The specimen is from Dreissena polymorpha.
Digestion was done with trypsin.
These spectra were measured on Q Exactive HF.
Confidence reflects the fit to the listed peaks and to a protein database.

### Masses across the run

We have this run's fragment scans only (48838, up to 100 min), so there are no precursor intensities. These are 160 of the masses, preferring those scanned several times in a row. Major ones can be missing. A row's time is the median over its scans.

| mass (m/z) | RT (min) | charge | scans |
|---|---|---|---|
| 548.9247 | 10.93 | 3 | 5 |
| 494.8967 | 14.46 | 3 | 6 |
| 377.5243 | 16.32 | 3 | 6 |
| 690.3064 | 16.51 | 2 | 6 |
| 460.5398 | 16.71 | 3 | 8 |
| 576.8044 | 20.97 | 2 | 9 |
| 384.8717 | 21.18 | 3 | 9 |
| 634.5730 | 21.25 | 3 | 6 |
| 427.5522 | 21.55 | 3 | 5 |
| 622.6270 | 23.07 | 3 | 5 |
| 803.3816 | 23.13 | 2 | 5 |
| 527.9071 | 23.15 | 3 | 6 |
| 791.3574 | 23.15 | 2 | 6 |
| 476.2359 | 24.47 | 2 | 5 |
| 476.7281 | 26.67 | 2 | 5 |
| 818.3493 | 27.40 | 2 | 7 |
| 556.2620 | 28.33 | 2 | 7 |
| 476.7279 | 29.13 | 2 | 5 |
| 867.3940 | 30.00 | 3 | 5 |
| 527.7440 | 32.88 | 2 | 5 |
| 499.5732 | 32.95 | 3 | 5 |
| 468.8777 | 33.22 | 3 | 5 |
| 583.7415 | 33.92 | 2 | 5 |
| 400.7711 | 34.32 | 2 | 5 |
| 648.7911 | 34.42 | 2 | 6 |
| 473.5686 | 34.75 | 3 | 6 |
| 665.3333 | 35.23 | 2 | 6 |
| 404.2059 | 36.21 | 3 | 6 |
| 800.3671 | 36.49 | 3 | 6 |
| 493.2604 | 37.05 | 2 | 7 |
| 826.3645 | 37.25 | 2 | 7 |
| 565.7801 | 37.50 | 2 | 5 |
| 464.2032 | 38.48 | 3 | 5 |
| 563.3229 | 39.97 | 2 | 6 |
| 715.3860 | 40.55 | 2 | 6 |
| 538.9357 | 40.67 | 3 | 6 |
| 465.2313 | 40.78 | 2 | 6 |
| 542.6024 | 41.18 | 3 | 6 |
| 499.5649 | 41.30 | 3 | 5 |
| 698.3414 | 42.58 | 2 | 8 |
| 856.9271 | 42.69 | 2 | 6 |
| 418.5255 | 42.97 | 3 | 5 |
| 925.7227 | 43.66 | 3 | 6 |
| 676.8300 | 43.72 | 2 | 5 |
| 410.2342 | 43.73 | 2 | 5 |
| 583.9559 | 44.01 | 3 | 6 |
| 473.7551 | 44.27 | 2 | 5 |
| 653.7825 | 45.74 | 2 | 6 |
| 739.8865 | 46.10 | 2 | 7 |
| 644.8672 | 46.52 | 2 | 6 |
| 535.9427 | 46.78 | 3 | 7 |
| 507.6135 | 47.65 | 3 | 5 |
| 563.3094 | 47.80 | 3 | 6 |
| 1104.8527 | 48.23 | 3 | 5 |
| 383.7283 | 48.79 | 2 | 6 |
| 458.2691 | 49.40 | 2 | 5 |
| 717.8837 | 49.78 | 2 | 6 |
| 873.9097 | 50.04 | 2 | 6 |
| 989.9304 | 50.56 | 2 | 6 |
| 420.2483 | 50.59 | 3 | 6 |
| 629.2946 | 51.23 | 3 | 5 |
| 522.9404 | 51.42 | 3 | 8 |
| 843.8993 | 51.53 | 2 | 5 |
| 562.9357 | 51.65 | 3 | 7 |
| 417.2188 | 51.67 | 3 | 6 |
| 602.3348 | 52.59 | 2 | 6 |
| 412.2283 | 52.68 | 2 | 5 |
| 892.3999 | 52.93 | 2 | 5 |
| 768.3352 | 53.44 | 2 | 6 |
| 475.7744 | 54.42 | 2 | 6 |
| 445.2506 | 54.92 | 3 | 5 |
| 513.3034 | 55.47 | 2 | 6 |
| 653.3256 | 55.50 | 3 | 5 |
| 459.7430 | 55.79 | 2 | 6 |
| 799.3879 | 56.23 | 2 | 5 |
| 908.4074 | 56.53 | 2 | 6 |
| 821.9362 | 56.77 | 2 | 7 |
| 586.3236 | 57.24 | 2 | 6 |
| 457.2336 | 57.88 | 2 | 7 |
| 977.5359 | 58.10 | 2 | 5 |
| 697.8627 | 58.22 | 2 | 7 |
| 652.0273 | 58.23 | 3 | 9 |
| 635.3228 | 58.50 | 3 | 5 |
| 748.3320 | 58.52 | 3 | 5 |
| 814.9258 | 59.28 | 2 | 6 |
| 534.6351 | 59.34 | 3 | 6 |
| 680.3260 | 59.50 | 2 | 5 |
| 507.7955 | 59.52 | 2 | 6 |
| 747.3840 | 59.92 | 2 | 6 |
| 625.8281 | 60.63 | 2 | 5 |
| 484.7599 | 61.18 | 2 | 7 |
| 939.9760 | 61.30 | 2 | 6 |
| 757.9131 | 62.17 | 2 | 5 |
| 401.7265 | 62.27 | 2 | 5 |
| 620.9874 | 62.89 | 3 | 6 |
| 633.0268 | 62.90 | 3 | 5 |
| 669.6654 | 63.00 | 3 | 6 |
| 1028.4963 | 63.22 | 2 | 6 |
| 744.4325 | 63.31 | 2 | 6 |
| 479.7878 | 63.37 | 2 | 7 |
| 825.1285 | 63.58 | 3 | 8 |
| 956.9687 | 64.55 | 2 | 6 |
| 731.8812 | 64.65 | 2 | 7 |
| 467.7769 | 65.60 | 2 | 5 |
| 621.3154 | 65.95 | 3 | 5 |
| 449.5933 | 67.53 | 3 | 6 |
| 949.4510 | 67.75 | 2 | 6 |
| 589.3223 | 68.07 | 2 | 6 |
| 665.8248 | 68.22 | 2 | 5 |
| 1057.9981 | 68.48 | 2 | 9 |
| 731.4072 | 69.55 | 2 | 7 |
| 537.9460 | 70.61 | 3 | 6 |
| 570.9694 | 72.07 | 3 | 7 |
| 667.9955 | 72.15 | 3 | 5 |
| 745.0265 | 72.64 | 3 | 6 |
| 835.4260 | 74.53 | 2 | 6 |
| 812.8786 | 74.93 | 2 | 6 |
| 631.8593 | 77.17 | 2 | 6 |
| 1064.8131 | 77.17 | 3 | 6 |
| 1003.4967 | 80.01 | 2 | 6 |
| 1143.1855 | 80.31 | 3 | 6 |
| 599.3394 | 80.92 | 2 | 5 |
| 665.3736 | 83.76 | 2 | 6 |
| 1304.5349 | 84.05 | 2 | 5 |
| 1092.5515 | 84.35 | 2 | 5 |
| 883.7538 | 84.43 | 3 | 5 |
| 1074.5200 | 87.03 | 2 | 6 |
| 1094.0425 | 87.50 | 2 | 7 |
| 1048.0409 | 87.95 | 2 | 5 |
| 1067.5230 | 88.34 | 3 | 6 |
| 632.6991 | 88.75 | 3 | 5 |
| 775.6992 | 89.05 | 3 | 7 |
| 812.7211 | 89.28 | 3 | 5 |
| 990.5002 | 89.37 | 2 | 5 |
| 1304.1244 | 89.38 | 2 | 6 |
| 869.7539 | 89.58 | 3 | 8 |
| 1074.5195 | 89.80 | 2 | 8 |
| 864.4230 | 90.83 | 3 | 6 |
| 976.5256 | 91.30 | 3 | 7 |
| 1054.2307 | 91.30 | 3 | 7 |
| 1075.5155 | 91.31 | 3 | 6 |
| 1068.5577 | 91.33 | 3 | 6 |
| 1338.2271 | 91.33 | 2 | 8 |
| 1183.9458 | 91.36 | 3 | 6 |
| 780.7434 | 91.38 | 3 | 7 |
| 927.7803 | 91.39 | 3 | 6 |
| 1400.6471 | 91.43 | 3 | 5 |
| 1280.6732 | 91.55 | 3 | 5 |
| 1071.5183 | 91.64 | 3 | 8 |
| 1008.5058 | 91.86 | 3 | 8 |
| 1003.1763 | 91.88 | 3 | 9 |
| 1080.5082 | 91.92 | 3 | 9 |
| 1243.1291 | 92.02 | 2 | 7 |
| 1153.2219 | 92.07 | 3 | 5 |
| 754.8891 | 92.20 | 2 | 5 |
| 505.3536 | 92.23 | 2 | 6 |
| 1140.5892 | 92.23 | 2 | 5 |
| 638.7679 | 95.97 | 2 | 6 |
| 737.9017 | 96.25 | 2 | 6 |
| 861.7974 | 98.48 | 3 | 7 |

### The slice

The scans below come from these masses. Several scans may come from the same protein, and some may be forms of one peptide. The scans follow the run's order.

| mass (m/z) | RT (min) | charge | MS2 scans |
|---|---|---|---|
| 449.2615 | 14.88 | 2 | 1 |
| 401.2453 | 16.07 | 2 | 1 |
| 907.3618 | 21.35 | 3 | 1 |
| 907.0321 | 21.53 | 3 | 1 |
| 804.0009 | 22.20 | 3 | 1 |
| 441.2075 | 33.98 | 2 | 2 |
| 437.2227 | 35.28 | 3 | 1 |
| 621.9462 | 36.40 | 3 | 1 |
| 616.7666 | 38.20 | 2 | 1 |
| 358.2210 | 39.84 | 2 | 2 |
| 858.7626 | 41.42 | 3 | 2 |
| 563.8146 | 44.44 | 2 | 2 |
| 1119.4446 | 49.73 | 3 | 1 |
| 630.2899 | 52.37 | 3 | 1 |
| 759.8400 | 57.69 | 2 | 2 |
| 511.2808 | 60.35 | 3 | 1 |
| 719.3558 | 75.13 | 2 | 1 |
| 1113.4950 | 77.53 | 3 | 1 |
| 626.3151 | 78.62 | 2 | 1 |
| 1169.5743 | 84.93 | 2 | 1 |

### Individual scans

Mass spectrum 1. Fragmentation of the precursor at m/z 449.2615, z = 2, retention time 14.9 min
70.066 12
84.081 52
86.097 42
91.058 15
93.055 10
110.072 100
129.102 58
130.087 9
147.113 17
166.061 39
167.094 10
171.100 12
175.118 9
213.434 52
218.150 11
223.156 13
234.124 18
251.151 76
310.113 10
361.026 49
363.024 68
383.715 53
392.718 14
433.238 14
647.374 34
ID: LHTLTNAK (90%)
From: Granulins domain-containing protein (DPMN_059675, A0A9D4C4F7)
Fragment matches:
- 84.081: immonium K-NH3
- 86.097: immonium L/I
- 110.072: immonium H
- 129.102: y1-H2O
- 130.087: y1-NH3
- 147.113: y1
- 218.150: y2
- 223.156: a2
- 251.151: b2
- 383.715: y7-H2O(2+)
- 392.718: y7(2+)
- 433.238: y4
- 647.374: y6

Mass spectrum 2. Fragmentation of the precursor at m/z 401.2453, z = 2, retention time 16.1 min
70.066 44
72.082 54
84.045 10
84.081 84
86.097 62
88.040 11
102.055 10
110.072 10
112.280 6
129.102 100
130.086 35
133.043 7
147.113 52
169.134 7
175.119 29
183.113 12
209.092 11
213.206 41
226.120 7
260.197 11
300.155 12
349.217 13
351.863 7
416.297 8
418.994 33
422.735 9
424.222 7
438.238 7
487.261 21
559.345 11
ID: no reliable match

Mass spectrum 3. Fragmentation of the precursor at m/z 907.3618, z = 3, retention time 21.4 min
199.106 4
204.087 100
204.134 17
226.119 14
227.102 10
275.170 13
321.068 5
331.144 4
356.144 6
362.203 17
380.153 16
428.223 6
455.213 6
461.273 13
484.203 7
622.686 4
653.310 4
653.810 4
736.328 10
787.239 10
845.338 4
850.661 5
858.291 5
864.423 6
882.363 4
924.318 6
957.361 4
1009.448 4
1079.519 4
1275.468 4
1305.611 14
ID: AVC[Carbamidomethyl]C[Carbamidomethyl]DDHVHC[Carbamidomethyl]C[Carbamidomethyl]PENTKC[Carbamidomethyl]DVSAGK as its M+1 isotope (65%)
From: Granulins domain-containing protein (DPMN_059675, A0A9D4C4F7), if the peptide is right
Fragment matches:
- 204.134: y2
- 275.170: y3
- 331.144: b3
- 362.203: y4
- 461.273: y5
- 653.310: y12(2+)
- 653.810: y12(2+) isotope
- 736.328: y7
- 858.291: b7
- 864.423: y8
- 957.361: b8
- 1079.519: y10
- 1305.611: y12

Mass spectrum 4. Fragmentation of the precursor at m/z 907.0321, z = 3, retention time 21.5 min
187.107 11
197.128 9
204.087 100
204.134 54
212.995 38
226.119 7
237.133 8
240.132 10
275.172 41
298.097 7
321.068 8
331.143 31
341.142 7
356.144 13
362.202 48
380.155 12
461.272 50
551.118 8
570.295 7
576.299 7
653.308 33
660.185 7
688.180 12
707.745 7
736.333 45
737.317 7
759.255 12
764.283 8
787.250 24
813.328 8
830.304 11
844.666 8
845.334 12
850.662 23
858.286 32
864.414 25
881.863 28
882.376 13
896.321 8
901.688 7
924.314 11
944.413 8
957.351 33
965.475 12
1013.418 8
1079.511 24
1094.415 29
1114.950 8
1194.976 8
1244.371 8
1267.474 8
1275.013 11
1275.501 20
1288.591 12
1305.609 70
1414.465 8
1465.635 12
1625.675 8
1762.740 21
ID: AVC[Carbamidomethyl]C[Carbamidomethyl]DDHVHC[Carbamidomethyl]C[Carbamidomethyl]PENTKC[Carbamidomethyl]DVSAGK (99%)
From: Granulins domain-containing protein (DPMN_059675, A0A9D4C4F7)
Fragment matches:
- 187.107: y2-NH3
- 204.134: y2
- 237.133: int HV
- 275.172: y3
- 298.097: int HC[Carbamidomethyl]
- 321.068: int C[Carbamidomethyl]C[Carbamidomethyl]
- 331.143: b3
- 362.202: y4
- 461.272: y5
- 551.118: int C[Carbamidomethyl]C[Carbamidomethyl]DD
- 576.299: y6
- 653.308: y12(2+)
- 707.745: b11(2+)
- 736.333: y7
- 813.328: y14(2+)
- 858.286: b7
- 864.414: y8
- 881.863: y15(2+)
- 957.351: b8
- 965.475: y9
- 1079.511: y10
- 1094.415: b9
- 1114.950: y19(2+)
- 1194.976: y20(2+)
- 1275.013: y21(2+)
- 1288.591: y12-NH3
- 1305.609: y12
- 1414.465: b11
- 1465.635: y13
- 1625.675: y14
- 1762.740: y15

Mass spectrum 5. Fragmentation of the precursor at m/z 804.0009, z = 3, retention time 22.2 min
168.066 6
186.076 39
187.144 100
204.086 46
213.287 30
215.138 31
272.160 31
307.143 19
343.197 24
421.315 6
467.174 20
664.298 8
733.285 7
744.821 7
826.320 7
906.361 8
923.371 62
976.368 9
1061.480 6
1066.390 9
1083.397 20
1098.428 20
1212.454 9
ID: TLGAVKC[Carbamidomethyl]DESHEC[Carbamidomethyl]PSGNTC[Carbamidomethyl]C[Carbamidomethyl]K (99%)
From: Granulins domain-containing protein (DPMN_059675, A0A9D4C4F7)
Fragment matches:
- 187.144: a2
- 215.138: b2
- 272.160: b3
- 307.143: y2
- 343.197: b4
- 467.174: y3
- 664.298: b12(2+)
- 826.320: y7
- 923.371: y8
- 1061.480: b10
- 1083.397: y9
- 1098.428: y19(2+)
- 1212.454: y10

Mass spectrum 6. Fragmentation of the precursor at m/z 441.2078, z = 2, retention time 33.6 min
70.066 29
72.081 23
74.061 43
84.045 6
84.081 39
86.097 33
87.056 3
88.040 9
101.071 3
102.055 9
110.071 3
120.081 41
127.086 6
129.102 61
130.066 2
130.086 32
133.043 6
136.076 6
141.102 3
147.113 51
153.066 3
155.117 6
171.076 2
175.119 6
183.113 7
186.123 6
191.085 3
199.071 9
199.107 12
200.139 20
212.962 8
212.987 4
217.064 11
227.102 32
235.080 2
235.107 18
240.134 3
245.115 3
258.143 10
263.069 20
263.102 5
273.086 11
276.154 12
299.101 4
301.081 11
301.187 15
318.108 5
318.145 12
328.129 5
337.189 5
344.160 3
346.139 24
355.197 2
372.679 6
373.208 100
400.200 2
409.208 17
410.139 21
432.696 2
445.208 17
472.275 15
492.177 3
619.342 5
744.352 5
ID: M[Oxidation]DFVPEK (99%)
From: Uncharacterized protein (DPMN_026955, A0A9D4LS11)
Fragment matches:
- 70.066: immonium P
- 72.081: immonium V
- 84.045: immonium E-H2O
- 84.081: immonium K-NH3
- 88.040: immonium D
- 102.055: immonium E
- 120.081: immonium F
- 129.102: y1-H2O
- 130.086: y1-NH3
- 147.113: y1
- 199.071: b2-CH4SO
- 199.107: int PE-CO
- 227.102: int PE
- 235.107: int DF-CO
- 258.143: y2-H2O
- 263.069: b2
- 263.102: int DF
- 276.154: y2
- 346.139: b3-CH4SO
- 355.197: y3-H2O
- 373.208: y3
- 409.208: p-CH4SO(2+)
- 410.139: b3
- 432.696: p-NH3(2+)
- 445.208: b4-CH4SO
- 472.275: y4
- 619.342: y5

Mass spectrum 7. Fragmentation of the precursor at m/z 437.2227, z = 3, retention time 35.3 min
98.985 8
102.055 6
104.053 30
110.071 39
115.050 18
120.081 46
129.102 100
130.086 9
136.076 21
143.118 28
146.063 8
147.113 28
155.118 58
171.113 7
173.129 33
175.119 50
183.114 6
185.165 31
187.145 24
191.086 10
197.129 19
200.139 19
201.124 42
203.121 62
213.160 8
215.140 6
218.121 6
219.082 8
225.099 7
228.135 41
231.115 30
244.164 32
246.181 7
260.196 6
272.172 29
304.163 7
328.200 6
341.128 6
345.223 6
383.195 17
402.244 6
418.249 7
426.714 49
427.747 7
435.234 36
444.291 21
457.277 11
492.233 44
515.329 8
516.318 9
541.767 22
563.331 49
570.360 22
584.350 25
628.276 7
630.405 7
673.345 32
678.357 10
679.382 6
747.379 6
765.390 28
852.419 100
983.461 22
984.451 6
ID: GGLVMSSDKYPR (99%)
From: Uncharacterized protein (DPMN_120487, A0A9D4GJW0)
Fragment matches:
- 104.053: immonium M
- 115.050: b2
- 136.076: immonium Y
- 143.118: int GL-CO
- 171.113: int GL
- 175.119: y1
- 185.165: int LV-CO
- 191.086: int MS-CO
- 200.139: a3
- 203.121: int VM-CO
- 213.160: int LV
- 218.121: y3(2+)
- 219.082: int MS
- 228.135: b3
- 231.115: int VM
- 272.172: y2
- 383.195: y6(2+)
- 426.714: y7(2+)
- 435.234: y3
- 492.233: y8(2+)
- 541.767: y9(2+)
- 563.331: y4
- 678.357: y5
- 747.379: y6-H2O
- 765.390: y6
- 852.419: y7
- 983.461: y8

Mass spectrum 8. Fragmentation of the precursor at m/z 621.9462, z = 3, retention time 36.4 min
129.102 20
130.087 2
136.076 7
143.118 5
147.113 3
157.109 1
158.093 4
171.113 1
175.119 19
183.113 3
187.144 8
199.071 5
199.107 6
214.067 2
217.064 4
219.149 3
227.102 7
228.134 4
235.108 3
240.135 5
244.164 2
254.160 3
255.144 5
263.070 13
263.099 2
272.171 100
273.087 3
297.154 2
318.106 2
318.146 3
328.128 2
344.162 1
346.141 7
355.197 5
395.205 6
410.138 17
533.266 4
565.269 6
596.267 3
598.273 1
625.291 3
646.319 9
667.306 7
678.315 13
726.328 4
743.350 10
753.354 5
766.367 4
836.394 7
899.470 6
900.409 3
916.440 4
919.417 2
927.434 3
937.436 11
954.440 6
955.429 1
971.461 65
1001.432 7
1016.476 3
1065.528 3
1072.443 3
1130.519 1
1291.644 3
ID: M[Oxidation]DFVPEKTM[Oxidation]QTEGYR (99%)
From: Uncharacterized protein (DPMN_026955, A0A9D4LS11)
Fragment matches:
- 136.076: immonium Y
- 157.109: y1-H2O
- 158.093: y1-NH3
- 175.119: y1
- 199.071: b2-CH4SO
- 263.070: b2
- 346.141: b3-CH4SO
- 355.197: int PEK
- 395.205: y3
- 410.138: b3
- 533.266: y9-CH4SO(2+)
- 565.269: y9(2+)
- 625.291: y5
- 646.319: y11-CH4SO(2+)
- 678.315: y11(2+)
- 753.354: y6
- 836.394: y7-CH4SO
- 937.436: y8-CH4SO
- 1001.432: y8
- 1065.528: y9-CH4SO

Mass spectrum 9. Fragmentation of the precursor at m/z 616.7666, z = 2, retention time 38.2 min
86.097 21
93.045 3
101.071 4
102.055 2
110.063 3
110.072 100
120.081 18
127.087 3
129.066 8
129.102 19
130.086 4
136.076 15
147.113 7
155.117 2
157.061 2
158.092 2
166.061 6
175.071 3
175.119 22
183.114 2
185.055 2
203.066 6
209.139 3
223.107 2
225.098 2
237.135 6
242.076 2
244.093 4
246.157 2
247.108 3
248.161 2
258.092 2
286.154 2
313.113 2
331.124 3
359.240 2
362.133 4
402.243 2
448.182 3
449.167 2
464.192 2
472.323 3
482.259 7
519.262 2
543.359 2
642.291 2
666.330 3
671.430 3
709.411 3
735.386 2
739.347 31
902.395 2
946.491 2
ID: AGDSYPC[Carbamidomethyl]SFTK (99%)
From: Cathepsin L (DPMN_045335, A0A9D4D622)
Fragment matches:
- 101.071: a2
- 120.081: immonium F
- 129.066: b2
- 129.102: y1-H2O
- 130.086: y1-NH3
- 136.076: immonium Y
- 147.113: y1
- 244.093: b3
- 248.161: y2
- 313.113: b4-H2O
- 331.124: b4
- 482.259: y4
- 642.291: y5
- 739.347: y6
- 902.395: y7

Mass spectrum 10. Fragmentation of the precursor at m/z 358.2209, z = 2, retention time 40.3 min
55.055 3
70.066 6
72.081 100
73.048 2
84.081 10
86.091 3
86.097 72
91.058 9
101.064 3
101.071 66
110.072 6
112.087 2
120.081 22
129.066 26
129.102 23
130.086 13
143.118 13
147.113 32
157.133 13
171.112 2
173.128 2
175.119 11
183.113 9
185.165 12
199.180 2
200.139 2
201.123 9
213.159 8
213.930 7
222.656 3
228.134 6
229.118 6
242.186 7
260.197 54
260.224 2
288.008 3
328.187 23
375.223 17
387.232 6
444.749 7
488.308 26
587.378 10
ID: GAVLDIK (85%)
From: Coronin (DPMN_178952, A0A9D4EDQ1)
Fragment matches:
- 72.081: immonium V
- 84.081: immonium K-NH3
- 86.097: immonium L/I
- 101.071: a2
- 129.066: b2
- 129.102: y1-H2O
- 130.086: y1-NH3
- 143.118: int AV-CO
- 147.113: y1
- 171.112: int AV
- 185.165: int VL-CO
- 200.139: a3
- 201.123: int LD-CO
- 213.159: int VL
- 228.134: b3
- 229.118: int LD
- 242.186: y2-H2O
- 260.197: y2
- 328.187: int VLD
- 375.223: y3
- 488.308: y4
- 587.378: y5

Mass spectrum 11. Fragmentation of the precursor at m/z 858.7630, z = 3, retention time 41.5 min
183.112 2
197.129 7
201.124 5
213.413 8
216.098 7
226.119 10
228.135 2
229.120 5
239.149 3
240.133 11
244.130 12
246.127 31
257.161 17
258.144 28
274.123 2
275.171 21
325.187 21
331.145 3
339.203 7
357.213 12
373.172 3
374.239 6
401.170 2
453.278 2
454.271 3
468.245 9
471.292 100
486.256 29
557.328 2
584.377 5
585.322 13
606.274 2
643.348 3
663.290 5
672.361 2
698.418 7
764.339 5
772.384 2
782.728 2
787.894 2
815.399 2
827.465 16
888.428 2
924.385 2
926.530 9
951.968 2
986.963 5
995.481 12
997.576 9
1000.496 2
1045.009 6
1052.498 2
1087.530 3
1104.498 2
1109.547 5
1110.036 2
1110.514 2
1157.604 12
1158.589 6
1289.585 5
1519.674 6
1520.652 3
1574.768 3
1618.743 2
ID: LDKEVSQAESSDKC[Carbamidomethyl]AVENIPVQK (75%)
Fragment matches:
- 197.129: int PV
- 201.124: a2
- 216.098: int SQ
- 228.135: int NI
- 229.120: b2
- 244.130: int DK
- 257.161: y2-H2O
- 258.144: y2-NH3
- 275.171: y2
- 325.187: int NIP
- 331.145: int C[Carbamidomethyl]AV
- 339.203: b3-H2O
- 357.213: b3
- 373.172: int DKE
- 374.239: y3
- 454.271: y4-NH3
- 468.245: b4-H2O
- 471.292: y4
- 486.256: b4
- 557.328: a5
- 584.377: y5
- 585.322: b5
- 643.348: y11(2+)
- 672.361: b6
- 698.418: y6
- 782.728: y21(3+)
- 787.894: y14(2+)
- 827.465: y7
- 926.530: y8
- 951.968: y17(2+)
- 986.963: b18-H2O(2+)
- 995.481: y18(2+)
- 997.576: y9
- 1000.496: b9
- 1045.009: y19(2+)
- 1052.498: b19(2+)
- 1087.530: b10
- 1109.547: y20(2+)
- 1157.604: y10
- 1289.585: b12
- 1574.768: y14

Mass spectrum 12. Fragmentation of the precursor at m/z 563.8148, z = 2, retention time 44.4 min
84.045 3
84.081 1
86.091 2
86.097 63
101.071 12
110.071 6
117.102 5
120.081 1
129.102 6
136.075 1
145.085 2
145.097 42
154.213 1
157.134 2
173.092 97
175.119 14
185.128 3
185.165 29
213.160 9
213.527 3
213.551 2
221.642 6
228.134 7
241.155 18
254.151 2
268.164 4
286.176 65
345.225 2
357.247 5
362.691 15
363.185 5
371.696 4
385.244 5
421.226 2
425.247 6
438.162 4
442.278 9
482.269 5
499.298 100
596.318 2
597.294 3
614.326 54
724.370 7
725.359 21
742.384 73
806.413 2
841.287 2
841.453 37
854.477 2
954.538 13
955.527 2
ID: no peptide assigned

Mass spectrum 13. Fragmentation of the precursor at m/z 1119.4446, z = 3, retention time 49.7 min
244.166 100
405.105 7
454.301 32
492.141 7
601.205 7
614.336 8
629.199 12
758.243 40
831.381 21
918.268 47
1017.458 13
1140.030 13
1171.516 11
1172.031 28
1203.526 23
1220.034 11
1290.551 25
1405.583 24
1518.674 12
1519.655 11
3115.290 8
ID: C[Carbamidomethyl]DESHEC[Carbamidomethyl]PTGNTC[Carbamidomethyl]C[Carbamidomethyl]KLDSGEWGC[Carbamidomethyl]C[Carbamidomethyl]PLPK as its M+2 isotope (95%)
From: Granulins domain-containing protein (DPMN_059675, A0A9D4C4F7)
Fragment matches:
- 244.166: y2
- 405.105: b3
- 454.301: y4
- 492.141: b4
- 601.205: a5
- 614.336: y5
- 629.199: b5
- 758.243: b6
- 831.381: y7
- 918.268: b7
- 1017.458: y8
- 1203.526: y10
- 1290.551: y11
- 1405.583: y12
- 1518.674: y13

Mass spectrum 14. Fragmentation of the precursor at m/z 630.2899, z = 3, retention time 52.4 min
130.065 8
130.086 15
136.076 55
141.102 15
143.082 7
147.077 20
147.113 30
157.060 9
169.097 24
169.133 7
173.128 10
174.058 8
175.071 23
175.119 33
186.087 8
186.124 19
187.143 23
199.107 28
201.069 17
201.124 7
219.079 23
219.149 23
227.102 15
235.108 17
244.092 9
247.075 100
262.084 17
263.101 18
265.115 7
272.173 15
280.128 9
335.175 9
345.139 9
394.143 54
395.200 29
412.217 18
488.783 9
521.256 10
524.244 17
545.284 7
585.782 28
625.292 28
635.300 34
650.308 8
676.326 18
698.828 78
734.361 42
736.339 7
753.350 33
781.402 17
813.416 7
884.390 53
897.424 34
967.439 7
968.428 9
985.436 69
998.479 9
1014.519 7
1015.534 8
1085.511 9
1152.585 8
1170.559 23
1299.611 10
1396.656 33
Against scan 8, the neutral mass is about 25.03 Da heavier. The peaks in common include scan 8's y1, y3, y5 and y6.
ID: MDFVPEK[Carbamidomethyl]TMQTEGYR (90%)
From: Uncharacterized protein (DPMN_026955, A0A9D4LS11)
Fragment matches:
- 136.076: immonium Y
- 175.119: y1
- 199.107: int PE-CO
- 219.079: a2
- 227.102: int PE
- 235.108: int DF-CO
- 247.075: b2
- 263.101: int DF
- 394.143: b3
- 395.200: y3
- 412.217: int PEK[Carbamidomethyl]
- 524.244: y4
- 585.782: y9(2+)
- 625.292: y5
- 650.308: y10(2+)
- 698.828: y11(2+)
- 753.350: y6
- 884.390: y7
- 967.439: y8-H2O
- 968.428: y8-NH3
- 985.436: y8
- 1170.559: y9
- 1299.611: y10
- 1396.656: y11

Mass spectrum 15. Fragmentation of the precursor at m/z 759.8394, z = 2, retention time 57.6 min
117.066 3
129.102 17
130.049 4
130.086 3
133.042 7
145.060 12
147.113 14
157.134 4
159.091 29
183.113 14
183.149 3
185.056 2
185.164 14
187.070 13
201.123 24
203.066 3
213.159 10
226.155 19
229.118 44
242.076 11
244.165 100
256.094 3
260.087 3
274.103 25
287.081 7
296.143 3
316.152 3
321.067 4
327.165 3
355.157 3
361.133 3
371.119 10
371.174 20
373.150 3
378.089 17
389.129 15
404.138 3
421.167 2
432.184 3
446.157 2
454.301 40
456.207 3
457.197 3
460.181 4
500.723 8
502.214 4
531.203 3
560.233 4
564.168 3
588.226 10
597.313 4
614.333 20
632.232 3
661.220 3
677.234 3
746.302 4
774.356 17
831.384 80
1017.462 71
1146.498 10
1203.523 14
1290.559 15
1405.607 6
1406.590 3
ID: LDSGEWGC[Carbamidomethyl]C[Carbamidomethyl]PLPK (99%)
From: Granulins domain-containing protein (DPMN_059675, A0A9D4C4F7)
Fragment matches:
- 117.066: int SG-CO
- 129.102: y1-H2O
- 130.086: y1-NH3
- 133.042: immonium C(cam)
- 145.060: int SG
- 147.113: y1
- 159.091: immonium W
- 185.056: int DS-H2O
- 187.070: int GE
- 201.123: a2
- 203.066: int DS
- 226.155: y2-H2O
- 229.118: b2
- 242.076: int DSG-H2O
- 244.165: y2
- 256.094: int SGE-H2O
- 260.087: int DSG
- 274.103: int SGE
- 316.152: b3
- 321.067: int C[Carbamidomethyl]C[Carbamidomethyl]
- 355.157: b4-H2O
- 371.174: int C[Carbamidomethyl]PL
- 373.150: int GEW
- 378.089: int GC[Carbamidomethyl]C[Carbamidomethyl]
- 389.129: int DSGE
- 404.138: int WGC[Carbamidomethyl]
- 454.301: y4
- 460.181: int SGEW
- 500.723: y8-NH3(2+)
- 502.214: b5
- 531.203: int C[Carbamidomethyl]C[Carbamidomethyl]PL
- 564.168: int WGC[Carbamidomethyl]C[Carbamidomethyl]
- 614.333: y5
- 774.356: y6
- 831.384: y7
- 1017.462: y8
- 1146.498: y9
- 1203.523: y10
- 1290.559: y11

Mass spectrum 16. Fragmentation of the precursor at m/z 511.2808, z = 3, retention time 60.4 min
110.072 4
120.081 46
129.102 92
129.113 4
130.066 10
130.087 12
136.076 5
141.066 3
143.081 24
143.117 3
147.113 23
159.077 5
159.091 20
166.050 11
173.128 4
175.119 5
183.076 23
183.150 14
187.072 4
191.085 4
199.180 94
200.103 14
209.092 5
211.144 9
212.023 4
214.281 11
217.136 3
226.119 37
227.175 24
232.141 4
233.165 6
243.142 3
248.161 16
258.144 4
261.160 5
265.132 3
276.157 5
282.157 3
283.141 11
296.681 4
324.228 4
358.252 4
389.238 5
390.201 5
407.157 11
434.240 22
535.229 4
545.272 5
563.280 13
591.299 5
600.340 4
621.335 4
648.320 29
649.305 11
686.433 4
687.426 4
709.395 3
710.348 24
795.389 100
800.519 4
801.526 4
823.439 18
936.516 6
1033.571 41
ID: AQGNKPILFEWTK (99%)
From: Uncharacterized protein (DPMN_120487, A0A9D4GJW0)
Fragment matches:
- 120.081: immonium F
- 129.102: y1-H2O
- 130.087: y1-NH3
- 147.113: y1
- 159.091: immonium W
- 183.076: b2-NH3
- 200.103: b2
- 248.161: y2
- 324.228: int PIL
- 390.201: int LFE
- 434.240: y3
- 545.272: y4-H2O
- 563.280: y4
- 600.340: int PILFE
- 709.395: b7
- 710.348: y5
- 823.439: y6
- 936.516: y7
- 1033.571: y8

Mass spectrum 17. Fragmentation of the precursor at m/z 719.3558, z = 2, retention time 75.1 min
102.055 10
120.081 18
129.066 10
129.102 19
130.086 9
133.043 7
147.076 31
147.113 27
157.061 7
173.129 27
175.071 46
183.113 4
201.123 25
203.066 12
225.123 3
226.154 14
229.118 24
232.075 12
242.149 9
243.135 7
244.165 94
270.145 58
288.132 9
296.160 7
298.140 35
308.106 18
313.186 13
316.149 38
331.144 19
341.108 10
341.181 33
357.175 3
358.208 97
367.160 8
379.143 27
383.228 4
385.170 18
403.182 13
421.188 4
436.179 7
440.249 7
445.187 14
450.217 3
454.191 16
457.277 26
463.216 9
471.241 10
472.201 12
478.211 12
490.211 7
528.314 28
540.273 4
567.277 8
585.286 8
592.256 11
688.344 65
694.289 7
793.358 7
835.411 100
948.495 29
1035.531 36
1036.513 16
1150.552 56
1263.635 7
ID: SSIDSLFC[Carbamidomethyl]AVNPK (99%)
From: Coronin (DPMN_178952, A0A9D4EDQ1)
Fragment matches:
- 120.081: immonium F
- 129.102: y1-H2O
- 130.086: y1-NH3
- 133.043: immonium C(cam)
- 147.076: a2
- 147.113: y1
- 157.061: b2-H2O
- 173.129: int SI-CO
- 175.071: b2
- 183.113: int SI-H2O
- 201.123: int SI
- 203.066: int DS
- 226.154: y2-H2O
- 229.118: int ID
- 232.075: int C[Carbamidomethyl]A
- 244.165: y2
- 270.145: b3-H2O
- 298.140: int SID-H2O
- 308.106: int FC[Carbamidomethyl]
- 316.149: int SID
- 331.144: int C[Carbamidomethyl]AV
- 341.181: y3-NH3
- 358.208: y3
- 379.143: int FC[Carbamidomethyl]A
- 385.170: b4-H2O
- 403.182: b4
- 421.188: int LFC[Carbamidomethyl]
- 440.249: y4-NH3
- 445.187: int C[Carbamidomethyl]AVN
- 457.277: y4
- 463.216: int DSLF
- 472.201: b5-H2O
- 478.211: int FC[Carbamidomethyl]AV
- 490.211: b5
- 528.314: y5
- 585.286: b6-H2O
- 688.344: y6
- 835.411: y7
- 948.495: y8
- 1035.531: y9
- 1150.552: y10
- 1263.635: y11

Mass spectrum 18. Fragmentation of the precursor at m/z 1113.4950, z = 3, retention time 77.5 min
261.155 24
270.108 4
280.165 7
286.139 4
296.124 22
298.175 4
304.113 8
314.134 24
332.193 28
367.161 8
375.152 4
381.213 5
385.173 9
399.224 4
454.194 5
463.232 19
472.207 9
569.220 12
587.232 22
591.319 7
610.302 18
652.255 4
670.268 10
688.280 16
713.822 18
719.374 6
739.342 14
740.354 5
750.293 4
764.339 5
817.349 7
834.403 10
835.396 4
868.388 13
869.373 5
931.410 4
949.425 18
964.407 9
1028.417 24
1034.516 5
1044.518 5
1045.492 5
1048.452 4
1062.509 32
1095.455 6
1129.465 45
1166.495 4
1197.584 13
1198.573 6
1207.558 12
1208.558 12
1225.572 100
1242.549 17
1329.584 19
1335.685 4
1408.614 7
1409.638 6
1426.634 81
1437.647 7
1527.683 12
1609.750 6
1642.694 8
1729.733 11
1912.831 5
ID: KSDLFQDDLYPDTASDTPSLTC[Carbamidomethyl]EEFMAGGK (99%)
From: Coronin (DPMN_178952, A0A9D4EDQ1)
Fragment matches:
- 261.155: y3
- 280.165: int PSL-H2O
- 286.139: int TPS
- 298.175: int PSL
- 304.113: int SDT
- 314.134: b3-NH3
- 332.193: y4
- 375.152: int DTAS
- 385.173: int PDTA
- 399.224: int TPSL
- 463.232: y5
- 472.207: int QDDL
- 587.232: int PDTASD
- 591.319: b5
- 610.302: y6
- 713.822: y13(2+)
- 719.374: b6
- 739.342: y7
- 764.339: y14(2+)
- 834.403: b7
- 868.388: y8
- 931.410: b8-H2O
- 949.425: b8
- 1028.417: y9
- 1034.516: a9
- 1045.492: b9-NH3
- 1048.452: y20-H2O(2+)
- 1062.509: b9
- 1129.465: y10
- 1197.584: a10
- 1207.558: b10-H2O
- 1208.558: b10-NH3
- 1225.572: b10
- 1242.549: y11
- 1329.584: y12
- 1408.614: y13-H2O
- 1426.634: y13
- 1437.647: b12
- 1527.683: y14
- 1609.750: b14
- 1642.694: y15
- 1729.733: y16
- 1912.831: b17

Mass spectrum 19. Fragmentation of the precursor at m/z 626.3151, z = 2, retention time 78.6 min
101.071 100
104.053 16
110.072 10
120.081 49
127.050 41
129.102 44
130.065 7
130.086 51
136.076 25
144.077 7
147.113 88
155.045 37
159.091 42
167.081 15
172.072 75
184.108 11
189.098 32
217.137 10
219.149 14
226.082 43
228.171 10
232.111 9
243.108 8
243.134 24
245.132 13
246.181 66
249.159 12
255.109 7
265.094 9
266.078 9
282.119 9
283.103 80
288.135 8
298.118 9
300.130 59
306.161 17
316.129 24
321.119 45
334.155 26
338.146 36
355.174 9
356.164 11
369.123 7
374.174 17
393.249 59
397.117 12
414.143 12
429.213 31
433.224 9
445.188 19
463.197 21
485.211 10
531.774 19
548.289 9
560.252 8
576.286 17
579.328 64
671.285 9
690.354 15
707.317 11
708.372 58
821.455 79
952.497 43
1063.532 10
ID: GNQMLEWFVK (99%)
From: Granulins domain-containing protein (DPMN_059675, A0A9D4C4F7)
Fragment matches:
- 101.071: immonium Q
- 104.053: immonium M
- 120.081: immonium F
- 129.102: y1-H2O
- 130.086: y1-NH3
- 144.077: a2
- 147.113: y1
- 155.045: b2-NH3
- 159.091: immonium W
- 172.072: b2
- 217.137: int ML-CO
- 228.171: y2-H2O
- 243.108: int NQ
- 243.134: int LE
- 245.132: int ML
- 246.181: y2
- 282.119: b3-H2O
- 283.103: b3-NH3
- 288.135: int EW-CO
- 298.118: int EW-H2O
- 300.130: b3
- 306.161: int WF-CO
- 316.129: int EW
- 334.155: int WF
- 356.164: int MLE-H2O
- 374.174: int MLE
- 393.249: y3
- 414.143: b4-NH3
- 429.213: int LEW
- 433.224: int WFV
- 445.188: int EWF-H2O
- 463.197: int EWF
- 531.774: y8-H2O(2+)
- 560.252: int MLEW
- 579.328: y4
- 690.354: y5-H2O
- 708.372: y5
- 821.455: y6
- 952.497: y7
- 1063.532: y8-NH3

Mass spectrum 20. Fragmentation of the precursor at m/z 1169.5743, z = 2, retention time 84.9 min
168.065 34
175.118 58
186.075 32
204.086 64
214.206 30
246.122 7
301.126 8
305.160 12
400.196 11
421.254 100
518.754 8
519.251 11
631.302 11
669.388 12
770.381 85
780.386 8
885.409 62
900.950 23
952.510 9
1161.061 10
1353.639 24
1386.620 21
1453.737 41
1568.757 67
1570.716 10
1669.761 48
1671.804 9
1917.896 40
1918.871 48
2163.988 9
ID: unknown

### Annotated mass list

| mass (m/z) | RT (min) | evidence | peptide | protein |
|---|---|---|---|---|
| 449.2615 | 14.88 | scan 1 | LHTLTNAK | Granulins domain-containing protein (A0A9D4C4F7) |
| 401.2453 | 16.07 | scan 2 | unlabelled | - |
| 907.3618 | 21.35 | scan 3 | AVC[Carbamidomethyl]C[Carbamidomethyl]DDHVHC[Carbamidomethyl]C[Carbamidomethyl]PENTKC[Carbamidomethyl]DVSAGK as its M+1 isotope (uncertain) | Granulins domain-containing protein (A0A9D4C4F7), if the peptide is right |
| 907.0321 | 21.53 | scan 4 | AVC[Carbamidomethyl]C[Carbamidomethyl]DDHVHC[Carbamidomethyl]C[Carbamidomethyl]PENTKC[Carbamidomethyl]DVSAGK | Granulins domain-containing protein (A0A9D4C4F7) |
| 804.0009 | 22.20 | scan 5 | TLGAVKC[Carbamidomethyl]DESHEC[Carbamidomethyl]PSGNTC[Carbamidomethyl]C[Carbamidomethyl]K | Granulins domain-containing protein (A0A9D4C4F7) |
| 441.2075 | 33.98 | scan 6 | M[Oxidation]DFVPEK | Uncharacterized protein (A0A9D4LS11) |
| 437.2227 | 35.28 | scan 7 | GGLVMSSDKYPR | Uncharacterized protein (A0A9D4GJW0) |
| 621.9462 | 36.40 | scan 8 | M[Oxidation]DFVPEKTM[Oxidation]QTEGYR | Uncharacterized protein (A0A9D4LS11) |
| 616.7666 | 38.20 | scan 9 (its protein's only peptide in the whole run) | AGDSYPC[Carbamidomethyl]SFTK | Cathepsin L (A0A9D4D622) (rests on one peptide) |
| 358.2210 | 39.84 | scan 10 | GAVLDIK | Coronin (A0A9D4EDQ1) |
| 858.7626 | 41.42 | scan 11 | LDKEVSQAESSDKC[Carbamidomethyl]AVENIPVQK (uncertain) | - |
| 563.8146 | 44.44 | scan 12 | unlabelled | - |
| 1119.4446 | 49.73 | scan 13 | C[Carbamidomethyl]DESHEC[Carbamidomethyl]PTGNTC[Carbamidomethyl]C[Carbamidomethyl]KLDSGEWGC[Carbamidomethyl]C[Carbamidomethyl]PLPK as its M+2 isotope | Granulins domain-containing protein (A0A9D4C4F7) |
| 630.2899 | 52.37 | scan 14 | MDFVPEK[Carbamidomethyl]TMQTEGYR | Uncharacterized protein (A0A9D4LS11) |
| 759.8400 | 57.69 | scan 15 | LDSGEWGC[Carbamidomethyl]C[Carbamidomethyl]PLPK | Granulins domain-containing protein (A0A9D4C4F7) |
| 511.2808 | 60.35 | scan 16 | AQGNKPILFEWTK | Uncharacterized protein (A0A9D4GJW0) |
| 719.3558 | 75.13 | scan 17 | SSIDSLFC[Carbamidomethyl]AVNPK | Coronin (A0A9D4EDQ1) |
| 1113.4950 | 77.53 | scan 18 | KSDLFQDDLYPDTASDTPSLTC[Carbamidomethyl]EEFMAGGK | Coronin (A0A9D4EDQ1) |
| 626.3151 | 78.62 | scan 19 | GNQMLEWFVK | Granulins domain-containing protein (A0A9D4C4F7) |
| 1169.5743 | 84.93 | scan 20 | unlabelled | - |

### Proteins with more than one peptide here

- Scans 1, 4, 5, 13, 15 and 19: 6 peptides of Granulins domain-containing protein (DPMN_059675, A0A9D4C4F7). These scans cover residues 149-199, 795-804, 957-977 and 1998-2005 of its 2107 residues. Scan 3 may belong here too.
- Scans 6, 8 and 14: 2 peptides of Uncharacterized protein (DPMN_026955, A0A9D4LS11). These scans cover residues 1-15 of its 84 residues.
- Scans 7 and 16: 2 peptides of Uncharacterized protein (DPMN_120487, A0A9D4GJW0). These scans cover residues 57-69 and 475-486 of its 695 residues.
- Scans 10, 17 and 18: 3 peptides of Coronin (DPMN_178952, A0A9D4EDQ1). These scans cover residues 32-44, 81-87 and 353-382 of its 561 residues.